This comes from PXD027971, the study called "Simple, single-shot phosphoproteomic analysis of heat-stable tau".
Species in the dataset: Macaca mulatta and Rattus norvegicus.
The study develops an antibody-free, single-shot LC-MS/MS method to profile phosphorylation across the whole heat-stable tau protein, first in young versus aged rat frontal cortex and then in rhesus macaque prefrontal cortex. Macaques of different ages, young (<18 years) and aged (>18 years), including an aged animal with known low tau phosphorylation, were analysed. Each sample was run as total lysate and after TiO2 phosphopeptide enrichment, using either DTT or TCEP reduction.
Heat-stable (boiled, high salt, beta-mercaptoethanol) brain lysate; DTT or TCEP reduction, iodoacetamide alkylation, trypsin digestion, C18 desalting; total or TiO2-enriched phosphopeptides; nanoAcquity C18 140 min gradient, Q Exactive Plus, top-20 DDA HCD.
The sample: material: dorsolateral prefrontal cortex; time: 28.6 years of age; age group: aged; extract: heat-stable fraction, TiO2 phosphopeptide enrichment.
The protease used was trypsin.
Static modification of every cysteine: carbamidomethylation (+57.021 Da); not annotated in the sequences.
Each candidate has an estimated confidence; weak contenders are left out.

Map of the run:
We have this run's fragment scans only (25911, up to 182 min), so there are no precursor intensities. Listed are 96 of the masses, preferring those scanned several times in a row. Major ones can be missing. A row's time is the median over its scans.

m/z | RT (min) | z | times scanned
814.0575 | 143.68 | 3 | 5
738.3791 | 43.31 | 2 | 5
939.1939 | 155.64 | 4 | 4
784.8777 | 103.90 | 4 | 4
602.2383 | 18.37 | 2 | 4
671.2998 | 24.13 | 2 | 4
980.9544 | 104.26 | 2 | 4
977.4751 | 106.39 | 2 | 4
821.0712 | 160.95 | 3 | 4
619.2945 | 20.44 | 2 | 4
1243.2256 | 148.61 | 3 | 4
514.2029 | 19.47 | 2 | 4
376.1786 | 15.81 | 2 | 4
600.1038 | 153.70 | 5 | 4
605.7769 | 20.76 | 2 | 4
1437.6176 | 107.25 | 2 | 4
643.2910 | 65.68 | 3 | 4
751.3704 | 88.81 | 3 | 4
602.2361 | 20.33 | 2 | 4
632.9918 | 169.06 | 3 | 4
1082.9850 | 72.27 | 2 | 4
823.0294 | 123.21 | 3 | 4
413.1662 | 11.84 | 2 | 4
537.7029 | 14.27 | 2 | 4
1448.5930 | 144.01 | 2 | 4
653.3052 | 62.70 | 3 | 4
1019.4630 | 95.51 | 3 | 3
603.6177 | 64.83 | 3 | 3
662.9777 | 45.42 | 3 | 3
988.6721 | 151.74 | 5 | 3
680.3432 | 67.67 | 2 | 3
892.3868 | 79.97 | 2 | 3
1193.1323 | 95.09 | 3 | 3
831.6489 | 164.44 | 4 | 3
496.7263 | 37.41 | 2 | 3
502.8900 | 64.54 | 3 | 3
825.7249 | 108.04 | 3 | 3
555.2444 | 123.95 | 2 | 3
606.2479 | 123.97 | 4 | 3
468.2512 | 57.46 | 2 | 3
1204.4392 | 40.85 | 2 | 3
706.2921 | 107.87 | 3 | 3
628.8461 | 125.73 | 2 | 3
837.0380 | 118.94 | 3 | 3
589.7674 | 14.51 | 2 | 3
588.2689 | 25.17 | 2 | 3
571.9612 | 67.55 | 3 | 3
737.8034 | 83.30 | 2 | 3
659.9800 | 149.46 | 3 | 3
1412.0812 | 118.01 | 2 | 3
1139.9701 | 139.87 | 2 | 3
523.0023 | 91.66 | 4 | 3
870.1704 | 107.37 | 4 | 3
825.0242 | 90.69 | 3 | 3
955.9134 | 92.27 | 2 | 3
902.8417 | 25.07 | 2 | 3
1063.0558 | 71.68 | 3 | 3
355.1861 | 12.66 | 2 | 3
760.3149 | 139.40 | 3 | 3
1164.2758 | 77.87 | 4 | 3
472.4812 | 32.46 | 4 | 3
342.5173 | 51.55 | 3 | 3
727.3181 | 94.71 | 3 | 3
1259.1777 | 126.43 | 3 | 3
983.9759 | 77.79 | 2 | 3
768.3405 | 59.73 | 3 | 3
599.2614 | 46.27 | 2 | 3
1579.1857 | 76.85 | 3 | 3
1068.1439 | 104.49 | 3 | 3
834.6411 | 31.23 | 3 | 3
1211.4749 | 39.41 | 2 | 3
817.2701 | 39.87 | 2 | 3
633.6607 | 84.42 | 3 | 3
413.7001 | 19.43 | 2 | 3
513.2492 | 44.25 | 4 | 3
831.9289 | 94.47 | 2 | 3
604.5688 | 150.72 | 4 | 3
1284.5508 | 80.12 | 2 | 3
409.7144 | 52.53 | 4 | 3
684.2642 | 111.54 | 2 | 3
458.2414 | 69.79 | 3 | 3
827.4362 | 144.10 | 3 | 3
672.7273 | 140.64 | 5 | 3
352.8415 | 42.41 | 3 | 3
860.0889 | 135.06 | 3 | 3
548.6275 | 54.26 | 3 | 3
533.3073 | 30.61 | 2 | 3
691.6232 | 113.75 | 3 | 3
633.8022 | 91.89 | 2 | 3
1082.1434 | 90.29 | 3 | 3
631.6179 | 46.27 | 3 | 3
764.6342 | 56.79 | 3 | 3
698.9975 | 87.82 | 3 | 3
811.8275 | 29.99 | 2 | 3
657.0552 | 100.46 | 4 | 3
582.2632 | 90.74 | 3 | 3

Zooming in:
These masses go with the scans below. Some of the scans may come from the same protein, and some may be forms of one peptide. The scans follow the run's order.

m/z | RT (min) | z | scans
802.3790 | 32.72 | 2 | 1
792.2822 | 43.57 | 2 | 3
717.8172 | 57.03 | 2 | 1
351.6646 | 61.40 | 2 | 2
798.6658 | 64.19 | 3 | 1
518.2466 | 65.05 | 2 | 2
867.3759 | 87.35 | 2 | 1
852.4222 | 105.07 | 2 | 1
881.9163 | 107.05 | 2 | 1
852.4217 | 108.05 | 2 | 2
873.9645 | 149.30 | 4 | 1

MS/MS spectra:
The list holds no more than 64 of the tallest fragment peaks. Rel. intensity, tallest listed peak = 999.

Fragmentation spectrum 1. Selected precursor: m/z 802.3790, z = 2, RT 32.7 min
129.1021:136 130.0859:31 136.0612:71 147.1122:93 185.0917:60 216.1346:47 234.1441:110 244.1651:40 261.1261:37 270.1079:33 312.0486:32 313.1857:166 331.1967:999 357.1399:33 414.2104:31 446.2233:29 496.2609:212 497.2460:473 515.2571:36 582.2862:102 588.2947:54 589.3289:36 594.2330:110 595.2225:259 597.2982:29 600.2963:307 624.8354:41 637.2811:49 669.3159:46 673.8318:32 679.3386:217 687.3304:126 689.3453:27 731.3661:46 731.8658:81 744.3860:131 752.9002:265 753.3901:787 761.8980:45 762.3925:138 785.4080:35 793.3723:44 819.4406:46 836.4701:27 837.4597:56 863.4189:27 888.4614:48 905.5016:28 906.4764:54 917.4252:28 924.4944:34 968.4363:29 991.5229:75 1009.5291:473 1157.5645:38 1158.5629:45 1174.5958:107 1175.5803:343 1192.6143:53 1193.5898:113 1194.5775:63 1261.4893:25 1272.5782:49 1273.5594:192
Assignments: 147.1122 (y1 +K); 234.1441 (y2 +S); 331.1967 (y3 +P); 313.1857 (b3 +KPS); 1273.5594 (b10); 637.2811 (b10++); 129.1021 (y1-H2O); 130.0859 (y1-NH3); 216.1346 (y2-H2O); 1193.5898 (y10-H3PO4); 597.2982 (y10-H3PO4++); 689.3453 (y12-H3PO4++); 1175.5803 (b10-H3PO4); 588.2947 (b10-H3PO4++); 753.3901 (precursor-H3PO4++); 793.3723 (precursor-H2O++); 185.0917 (internal PS)
Ranking: {"KPSLS(+79.97)EKKT(+79.97)NPSK": "70%", "KPS(+79.97)LSEKKT(+79.97)NPSK": "10%", "KPS(+79.97)LS(+79.97)EKKTNPSK": "5%"}
The site of the modification is ambiguous.

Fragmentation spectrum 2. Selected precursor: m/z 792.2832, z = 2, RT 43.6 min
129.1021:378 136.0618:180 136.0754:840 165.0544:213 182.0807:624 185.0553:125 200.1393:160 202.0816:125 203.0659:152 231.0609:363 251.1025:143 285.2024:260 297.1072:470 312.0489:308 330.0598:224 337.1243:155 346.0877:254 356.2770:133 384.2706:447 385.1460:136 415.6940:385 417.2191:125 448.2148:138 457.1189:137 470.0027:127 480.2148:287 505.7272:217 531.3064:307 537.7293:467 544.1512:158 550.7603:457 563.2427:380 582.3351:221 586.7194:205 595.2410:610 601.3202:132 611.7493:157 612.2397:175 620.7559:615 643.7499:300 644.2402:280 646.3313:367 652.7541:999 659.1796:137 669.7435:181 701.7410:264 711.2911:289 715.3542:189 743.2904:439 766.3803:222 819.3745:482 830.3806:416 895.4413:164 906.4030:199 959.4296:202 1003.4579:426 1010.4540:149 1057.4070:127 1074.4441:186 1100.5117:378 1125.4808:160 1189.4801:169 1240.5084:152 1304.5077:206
Assignments: 182.0807 (y1 +Y); 297.1072 (y2 +D); 285.2024 (b2 +RK); 384.2706 (b3 +V); 531.3064 (b4 +M(+15.99)); 646.3313 (b5 +D); 1057.4070 (b8 +S(+79.97)DE); 586.7194 (b9++ +D); 701.7410 (b11++ +DD); 582.3351 (b5-CH4SO); 715.3542 (b6-H3PO4); 830.3806 (b7-H3PO4); 415.6940 (b7-H3PO4++); 959.4296 (b8-H3PO4); 480.2148 (b8-H3PO4++); 1074.4441 (b9-H3PO4); 537.7293 (b9-H3PO4++); 1189.4801 (b10-H3PO4); 595.2410 (b10-H3PO4++); 1304.5077 (b11-H3PO4); 652.7541 (b11-H3PO4++); 356.2770 (a3); 743.2904 (precursor-H3PO4++); 203.0659 (internal DD-CO); 231.0609 (internal DD); 346.0877 (internal DDD); 136.0754 (immonium Y)
Ranking: {"RKVM(+15.99)DS(+79.97)DEDDDY": "99%"}

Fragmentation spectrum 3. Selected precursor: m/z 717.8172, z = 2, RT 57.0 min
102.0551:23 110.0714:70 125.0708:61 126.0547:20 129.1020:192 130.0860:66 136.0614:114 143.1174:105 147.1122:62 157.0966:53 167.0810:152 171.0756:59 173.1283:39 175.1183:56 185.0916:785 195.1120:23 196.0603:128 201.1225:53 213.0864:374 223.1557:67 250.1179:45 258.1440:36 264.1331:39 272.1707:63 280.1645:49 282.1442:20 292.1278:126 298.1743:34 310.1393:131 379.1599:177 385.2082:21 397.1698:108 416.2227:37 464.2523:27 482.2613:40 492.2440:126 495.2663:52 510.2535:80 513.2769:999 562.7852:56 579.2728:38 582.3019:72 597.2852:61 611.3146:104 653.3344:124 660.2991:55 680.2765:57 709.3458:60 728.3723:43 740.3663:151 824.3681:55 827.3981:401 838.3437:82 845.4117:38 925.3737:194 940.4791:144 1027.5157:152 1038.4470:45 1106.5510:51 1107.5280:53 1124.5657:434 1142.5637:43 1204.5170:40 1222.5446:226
Assignments: 175.1183 (y1 +R); 416.2227 (y4 +PGS); 513.2769 (y5 +P); 680.2765 (y6 +S(+79.97)); 838.3437 (y8 +SA); 925.3737 (y9 +S); 1038.4470 (y10 +L); 1222.5446 (y12 +PS); 660.2991 (y13++ +P); 213.0864 (b2 +DP); 310.1393 (b3 +P); 397.1698 (b4 +S); 510.2535 (b5 +L); 597.2852 (b6 +S); 495.2663 (y5-H2O); 582.3019 (y6-H3PO4); 653.3344 (y7-H3PO4); 740.3663 (y8-H3PO4); 827.3981 (y9-H3PO4); 940.4791 (y10-H3PO4); 1027.5157 (y11-H3PO4); 1124.5657 (y12-H3PO4); 562.7852 (y12-H3PO4++); 611.3146 (y13-H3PO4++); 292.1278 (b3-H2O); 379.1599 (b4-H2O); 492.2440 (b5-H2O); 579.2728 (b6-H2O); 824.3681 (b9-H3PO4); 185.0916 (a2); 282.1442 (a3); 482.2613 (a5); 173.1283 (internal SL-CO); 195.1120 (internal PP); 201.1225 (internal SL); 280.1645 (internal PSL-H2O); 298.1743 (internal PSL); 385.2082 (internal PSLS)
Ranking: {"DPPSLSSAS(+79.97)PPGSR": "99%"}

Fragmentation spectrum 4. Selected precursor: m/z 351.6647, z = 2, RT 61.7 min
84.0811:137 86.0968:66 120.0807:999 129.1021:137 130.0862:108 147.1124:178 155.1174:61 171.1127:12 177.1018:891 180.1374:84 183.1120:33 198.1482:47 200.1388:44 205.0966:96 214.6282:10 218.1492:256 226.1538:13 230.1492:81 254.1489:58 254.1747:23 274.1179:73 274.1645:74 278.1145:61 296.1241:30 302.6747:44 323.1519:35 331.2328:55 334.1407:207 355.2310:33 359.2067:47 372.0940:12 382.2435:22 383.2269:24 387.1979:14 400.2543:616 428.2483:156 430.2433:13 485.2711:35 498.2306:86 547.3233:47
Assignments: no ion series assigned
Ranking: none found

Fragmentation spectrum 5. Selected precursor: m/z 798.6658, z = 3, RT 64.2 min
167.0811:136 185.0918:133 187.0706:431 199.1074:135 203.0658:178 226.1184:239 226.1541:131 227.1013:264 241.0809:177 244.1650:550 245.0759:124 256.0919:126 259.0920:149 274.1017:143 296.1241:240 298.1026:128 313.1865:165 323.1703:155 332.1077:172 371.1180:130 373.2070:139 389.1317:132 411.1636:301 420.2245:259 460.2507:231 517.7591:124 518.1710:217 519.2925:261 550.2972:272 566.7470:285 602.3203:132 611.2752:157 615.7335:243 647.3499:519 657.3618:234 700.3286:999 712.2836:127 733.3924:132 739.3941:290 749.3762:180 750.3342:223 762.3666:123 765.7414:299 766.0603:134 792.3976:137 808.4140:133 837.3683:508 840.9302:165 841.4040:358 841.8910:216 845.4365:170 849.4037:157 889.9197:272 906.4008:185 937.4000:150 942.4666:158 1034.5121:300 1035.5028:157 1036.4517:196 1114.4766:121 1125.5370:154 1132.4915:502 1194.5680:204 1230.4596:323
Assignments: 244.1650 (y2 +PK); 411.1636 (y3 +S(+79.97)); 611.2752 (y5 +TV); 837.3683 (y7 +PE); 1230.4596 (y10 +PES(+79.97)); 615.7335 (y10++); 187.0706 (b2 +GE); 274.1017 (b3 +S); 389.1317 (b4 +D); 518.1710 (b5 +E); 712.2836 (b7 +PP); 937.4000 (b9 +PQ); 1036.4517 (b10 +V); 226.1541 (y2-H2O); 313.1865 (y3-H3PO4); 739.3941 (y7-H3PO4); 906.4008 (y8-H3PO4); 1132.4915 (y10-H3PO4); 566.7470 (y10-H3PO4++); 841.4040 (y15-H3PO4++); 889.9197 (y16-H3PO4++); 256.0919 (b3-H2O); 371.1180 (b4-H2O); 323.1703 (internal PPQ); 332.1077 (internal ESD); 420.2245 (internal PPPQ); 519.2925 (internal PPPQV); 550.2972 (internal PPQVQ); 647.3499 (internal PPPQVQ)
Ranking: {"GESDEPPPQVQPES(+79.97)PETVS(+79.97)PK": "99%"}

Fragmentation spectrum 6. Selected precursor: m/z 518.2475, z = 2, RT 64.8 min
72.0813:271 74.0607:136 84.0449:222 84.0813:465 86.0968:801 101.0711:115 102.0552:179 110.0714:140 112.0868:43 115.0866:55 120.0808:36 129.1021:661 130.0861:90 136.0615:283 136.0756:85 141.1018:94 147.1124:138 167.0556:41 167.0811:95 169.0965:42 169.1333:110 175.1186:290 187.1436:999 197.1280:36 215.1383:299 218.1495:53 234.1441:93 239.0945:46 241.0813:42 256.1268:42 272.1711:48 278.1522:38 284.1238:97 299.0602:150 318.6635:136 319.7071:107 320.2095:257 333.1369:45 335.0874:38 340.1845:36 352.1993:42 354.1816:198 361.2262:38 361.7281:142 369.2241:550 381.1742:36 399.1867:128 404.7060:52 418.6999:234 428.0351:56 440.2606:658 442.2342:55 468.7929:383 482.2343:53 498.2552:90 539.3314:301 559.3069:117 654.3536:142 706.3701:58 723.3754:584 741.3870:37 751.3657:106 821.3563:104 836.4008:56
Assignments: 175.1186 (y1 +R); 272.1711 (y2 +P); 440.2606 (y4 +PA); 539.3314 (y5 +V); 654.3536 (y6 +D); 821.3563 (y7 +S(+79.97)); 215.1383 (b2 +TL); 723.3754 (y7-H3PO4); 197.1280 (b2-H2O); 399.1867 (b4-H3PO4); 498.2552 (b5-H3PO4); 74.0607 (a1); 187.1436 (a2); 141.1018 (internal PA-CO); 169.0965 (internal PA); 72.0813 (immonium V); 86.0968 (immonium L/I); 112.0868 (immonium R-NH3)
Ranking: {"TLS(+79.97)DVPAPR": "95%", "TLS(+79.97)DVAPPR": "5%"}
The order of two neighbouring residues is in doubt.

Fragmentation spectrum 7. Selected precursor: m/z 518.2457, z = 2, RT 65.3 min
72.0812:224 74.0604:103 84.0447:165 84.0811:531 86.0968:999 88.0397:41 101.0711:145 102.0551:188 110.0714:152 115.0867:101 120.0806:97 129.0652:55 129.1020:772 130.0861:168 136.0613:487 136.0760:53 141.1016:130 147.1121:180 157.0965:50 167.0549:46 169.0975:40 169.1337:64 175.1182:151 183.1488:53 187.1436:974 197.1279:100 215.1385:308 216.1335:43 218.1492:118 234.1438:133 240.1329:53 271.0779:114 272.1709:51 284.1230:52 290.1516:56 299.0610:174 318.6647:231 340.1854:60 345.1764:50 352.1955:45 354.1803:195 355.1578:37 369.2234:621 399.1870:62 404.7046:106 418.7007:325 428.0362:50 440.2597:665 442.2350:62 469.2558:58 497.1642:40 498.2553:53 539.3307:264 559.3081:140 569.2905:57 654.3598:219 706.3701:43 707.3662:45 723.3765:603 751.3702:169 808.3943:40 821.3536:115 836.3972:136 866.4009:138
The same precursor as scan 6. Shared peaks include that scan's b2, y1, y2, y4, y5, y6 and y7.
Assignments: 175.1182 (y1 +R); 272.1709 (y2 +P); 440.2597 (y4 +PA); 539.3307 (y5 +V); 654.3598 (y6 +D); 821.3536 (y7 +S(+79.97)); 215.1385 (b2 +TL); 497.1642 (b4 +S(+79.97)D); 723.3765 (y7-H3PO4); 197.1279 (b2-H2O); 399.1870 (b4-H3PO4); 498.2553 (b5-H3PO4); 74.0604 (a1); 187.1436 (a2); 469.2558 (precursor-H3PO4++); 141.1016 (internal PA-CO); 169.0975 (internal PA); 72.0812 (immonium V); 86.0968 (immonium L/I); 88.0397 (immonium D)
Ranking: {"TLS(+79.97)DVPAPR": "75%", "TLS(+79.97)DVAPPR": "20%"}
The order of two neighbouring residues is in doubt.

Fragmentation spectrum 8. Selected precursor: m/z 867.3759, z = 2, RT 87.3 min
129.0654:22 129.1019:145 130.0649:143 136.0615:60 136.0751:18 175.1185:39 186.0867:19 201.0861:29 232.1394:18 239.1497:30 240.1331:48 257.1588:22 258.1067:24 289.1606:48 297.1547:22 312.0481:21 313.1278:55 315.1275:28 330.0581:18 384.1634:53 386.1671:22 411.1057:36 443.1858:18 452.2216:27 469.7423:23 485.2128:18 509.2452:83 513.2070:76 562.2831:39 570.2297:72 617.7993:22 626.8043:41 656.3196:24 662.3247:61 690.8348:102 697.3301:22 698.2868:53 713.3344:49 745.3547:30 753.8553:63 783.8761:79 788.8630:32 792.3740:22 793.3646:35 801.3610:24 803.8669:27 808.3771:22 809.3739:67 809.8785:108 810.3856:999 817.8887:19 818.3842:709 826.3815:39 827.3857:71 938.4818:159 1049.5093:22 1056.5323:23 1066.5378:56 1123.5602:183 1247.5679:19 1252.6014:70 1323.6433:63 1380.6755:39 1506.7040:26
Assignments: 175.1185 (y1 +R); 232.1394 (y2 +G); 289.1606 (y3 +G); 452.2216 (y4 +Y); 509.2452 (y5 +G); 656.3196 (y6 +F); 713.3344 (y7 +G); 810.3856 (y8 +P); 938.4818 (y9 +K); 469.7423 (y9++); 1066.5378 (y10 +Q); 1123.5602 (y11 +G); 562.2831 (y11++); 1252.6014 (y12 +E); 626.8043 (y12++); 1323.6433 (y13 +A); 662.3247 (y13++); 690.8348 (y14++ +G); 783.8761 (y15++ +W); 411.1057 (b3 +S(+79.97)WG); 793.3646 (y8-NH3); 1049.5093 (y10-NH3); 617.7993 (y12-H2O++); 313.1278 (b3-H3PO4); 384.1634 (b4-H3PO4); 513.2070 (b5-H3PO4); 570.2297 (b6-H3PO4); 698.2868 (b7-H3PO4); 826.3815 (b8-H3PO4); 818.3842 (precursor-H3PO4++); 129.0654 (internal GA); 186.0867 (internal GQ); 201.0861 (internal AE); 257.1588 (internal QK); 258.1067 (internal GAE); 315.1275 (internal EGQ); 386.1671 (internal AEGQ); 136.0751 (immonium Y)
Ranking: {"S(+79.97)WGAEGQKPGFGYGGR": "99%"}

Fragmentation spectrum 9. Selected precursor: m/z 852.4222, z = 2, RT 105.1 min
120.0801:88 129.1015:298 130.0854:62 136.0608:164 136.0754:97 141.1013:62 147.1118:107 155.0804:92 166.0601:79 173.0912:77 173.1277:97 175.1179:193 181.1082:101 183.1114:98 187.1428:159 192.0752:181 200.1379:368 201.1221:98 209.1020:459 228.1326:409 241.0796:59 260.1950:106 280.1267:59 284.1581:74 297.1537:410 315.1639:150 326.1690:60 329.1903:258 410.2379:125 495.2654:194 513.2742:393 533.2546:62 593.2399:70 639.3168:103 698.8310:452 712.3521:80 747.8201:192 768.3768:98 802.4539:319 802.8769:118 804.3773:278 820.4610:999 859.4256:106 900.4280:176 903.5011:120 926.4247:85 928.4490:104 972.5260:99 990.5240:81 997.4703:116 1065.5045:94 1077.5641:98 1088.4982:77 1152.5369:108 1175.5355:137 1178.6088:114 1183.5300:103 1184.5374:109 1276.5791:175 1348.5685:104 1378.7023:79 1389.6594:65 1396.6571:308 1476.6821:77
Assignments: 175.1179 (y1 +R); 329.1903 (y3 +PG); 513.2742 (y5 +PS); 820.4610 (y8 +PPL); 1088.4982 (y10 +ST(+79.97)); 1175.5355 (y11 +S); 1276.5791 (y12 +T); 1389.6594 (y13 +L); 228.1326 (b2 +NL); 315.1639 (b3 +S); 495.2654 (y5-H2O); 802.4539 (y8-H2O); 903.5011 (y9-H3PO4); 990.5240 (y10-H3PO4); 1077.5641 (y11-H3PO4); 1178.6088 (y12-H3PO4); 297.1537 (b3-H2O); 410.2379 (b4-H2O); 200.1379 (a2); 155.0804 (internal PG); 173.1277 (internal LS-CO); 183.1114 (internal LS-H2O); 201.1221 (internal LS)
Ranking: {"NLSLTSST(+79.97)PPLPSPGR": "55%", "NLSLTSSTPPLPS(+79.97)PGR": "40%"}
The site of the modification is ambiguous.

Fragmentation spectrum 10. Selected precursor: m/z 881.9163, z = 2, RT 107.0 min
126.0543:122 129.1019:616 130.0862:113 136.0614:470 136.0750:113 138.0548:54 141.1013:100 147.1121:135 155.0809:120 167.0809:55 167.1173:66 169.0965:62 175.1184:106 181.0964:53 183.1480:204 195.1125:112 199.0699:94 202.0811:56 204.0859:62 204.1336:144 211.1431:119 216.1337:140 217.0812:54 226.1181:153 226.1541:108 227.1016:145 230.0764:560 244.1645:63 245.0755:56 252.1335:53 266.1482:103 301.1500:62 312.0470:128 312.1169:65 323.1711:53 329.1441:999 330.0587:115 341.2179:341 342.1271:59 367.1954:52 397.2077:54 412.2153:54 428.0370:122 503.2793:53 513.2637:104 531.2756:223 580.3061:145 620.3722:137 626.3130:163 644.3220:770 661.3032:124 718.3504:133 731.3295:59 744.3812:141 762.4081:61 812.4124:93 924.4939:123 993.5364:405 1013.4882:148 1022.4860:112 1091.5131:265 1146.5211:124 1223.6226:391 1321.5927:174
Assignments: 147.1121 (y1 +K); 204.1336 (y2 +G); 644.3220 (y6); 1321.5927 (y12); 661.3032 (y12++); 230.0764 (b2 +ND); 329.1441 (b3 +V); 129.1019 (y1-H2O); 130.0862 (y1-NH3); 626.3130 (y6-H2O); 812.4124 (y8-H3PO4); 1013.4882 (y10-H3PO4); 1223.6226 (y12-H3PO4); 312.1169 (b3-NH3); 202.0811 (a2); 301.1500 (a3); 342.1271 (internal PED); 412.2153 (internal PLSN)
Ranking: {"NDVLPLSNS(+79.97)VPEDVGK": "85%", "NDVLPLS(+79.97)NSVPEDVGK": "15%"}
The site of the modification is ambiguous.

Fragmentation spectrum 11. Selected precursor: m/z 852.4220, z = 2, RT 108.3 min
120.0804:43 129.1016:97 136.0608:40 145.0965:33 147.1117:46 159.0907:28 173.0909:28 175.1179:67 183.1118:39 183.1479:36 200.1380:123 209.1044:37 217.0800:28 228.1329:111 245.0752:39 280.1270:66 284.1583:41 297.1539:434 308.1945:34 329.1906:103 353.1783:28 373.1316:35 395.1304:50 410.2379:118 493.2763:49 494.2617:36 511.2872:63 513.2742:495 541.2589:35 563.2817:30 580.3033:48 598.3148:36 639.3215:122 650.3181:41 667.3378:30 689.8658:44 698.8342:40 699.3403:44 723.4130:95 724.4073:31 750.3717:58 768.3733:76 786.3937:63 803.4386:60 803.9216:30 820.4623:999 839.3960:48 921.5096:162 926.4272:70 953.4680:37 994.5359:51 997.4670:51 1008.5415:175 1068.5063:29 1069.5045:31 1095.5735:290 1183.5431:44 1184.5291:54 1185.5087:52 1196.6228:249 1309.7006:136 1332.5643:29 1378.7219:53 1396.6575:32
Assignments: 175.1179 (y1 +R); 329.1906 (y3 +PG); 513.2742 (y5 +PS); 723.4130 (y7 +PL); 820.4623 (y8 +P); 921.5096 (y9 +T); 1008.5415 (y10 +S); 1095.5735 (y11 +S); 1196.6228 (y12 +T); 1309.7006 (y13 +L); 228.1329 (b2 +NL); 395.1304 (b3 +S(+79.97)); 1378.7219 (y14-H3PO4); 689.8658 (y14-H3PO4++); 297.1539 (b3-H3PO4); 410.2379 (b4-H3PO4); 511.2872 (b5-H3PO4); 598.3148 (b6-H3PO4); 786.3937 (b8-H3PO4); 200.1380 (a2); 308.1945 (internal PPL)
Ranking: {"NLS(+79.97)LTSSTPPLPSPGR": "99%"}

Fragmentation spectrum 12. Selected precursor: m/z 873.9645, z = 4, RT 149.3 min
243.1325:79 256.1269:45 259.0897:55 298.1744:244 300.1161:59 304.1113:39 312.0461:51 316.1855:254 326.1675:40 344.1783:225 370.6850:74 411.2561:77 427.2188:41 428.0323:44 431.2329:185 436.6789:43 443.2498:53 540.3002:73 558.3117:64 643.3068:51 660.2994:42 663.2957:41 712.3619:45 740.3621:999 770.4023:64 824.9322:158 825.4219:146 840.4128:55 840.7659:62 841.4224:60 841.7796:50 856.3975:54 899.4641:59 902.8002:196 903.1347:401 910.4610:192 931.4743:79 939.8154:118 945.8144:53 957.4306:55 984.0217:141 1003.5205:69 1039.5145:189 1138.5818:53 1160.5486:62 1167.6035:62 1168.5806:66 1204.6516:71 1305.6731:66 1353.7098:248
Assignments: no ion series assigned
Ranking: unassigned

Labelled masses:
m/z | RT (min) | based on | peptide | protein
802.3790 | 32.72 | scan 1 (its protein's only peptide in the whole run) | KPSLS(+79.97)EKKT(+79.97)NPSK (site uncertain) | Protein Jaw1 (G7N6K1) (rests on one peptide)
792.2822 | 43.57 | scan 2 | RKVM(+15.99)DS(+79.97)DEDDDY | PDCD5
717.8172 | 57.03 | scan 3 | DPPSLSSAS(+79.97)PPGSR | RAB11FIP5
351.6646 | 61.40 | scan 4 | unknown | -
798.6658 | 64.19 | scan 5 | GESDEPPPQVQPES(+79.97)PETVS(+79.97)PK | RAB11FIP5
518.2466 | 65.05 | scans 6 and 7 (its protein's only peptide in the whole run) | TLS(+79.97)DVPAPR | DNAH3 (rests on one peptide)
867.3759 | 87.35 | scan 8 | S(+79.97)WGAEGQKPGFGYGGR | Myelin basic protein (A0A8J8YSG1)
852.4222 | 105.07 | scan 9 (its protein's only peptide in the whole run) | NLSLTSST(+79.97)PPLPSPGR (site uncertain) | WIPF1 (rests on one peptide)
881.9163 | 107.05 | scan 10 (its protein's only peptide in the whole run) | NDVLPLSNS(+79.97)VPEDVGK (site uncertain) | SGTB (rests on one peptide)
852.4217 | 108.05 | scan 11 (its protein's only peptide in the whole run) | NLS(+79.97)LTSSTPPLPSPGR | WIPF1 (rests on one peptide)
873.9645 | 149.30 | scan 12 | unknown | -

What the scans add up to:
- Scans 3 and 5: 2 peptides of Rab11 family-interacting protein 5 (RAB11FIP5, F7AFF0). These scans cover residues 741-761 and 960-973 of its 1211 residues.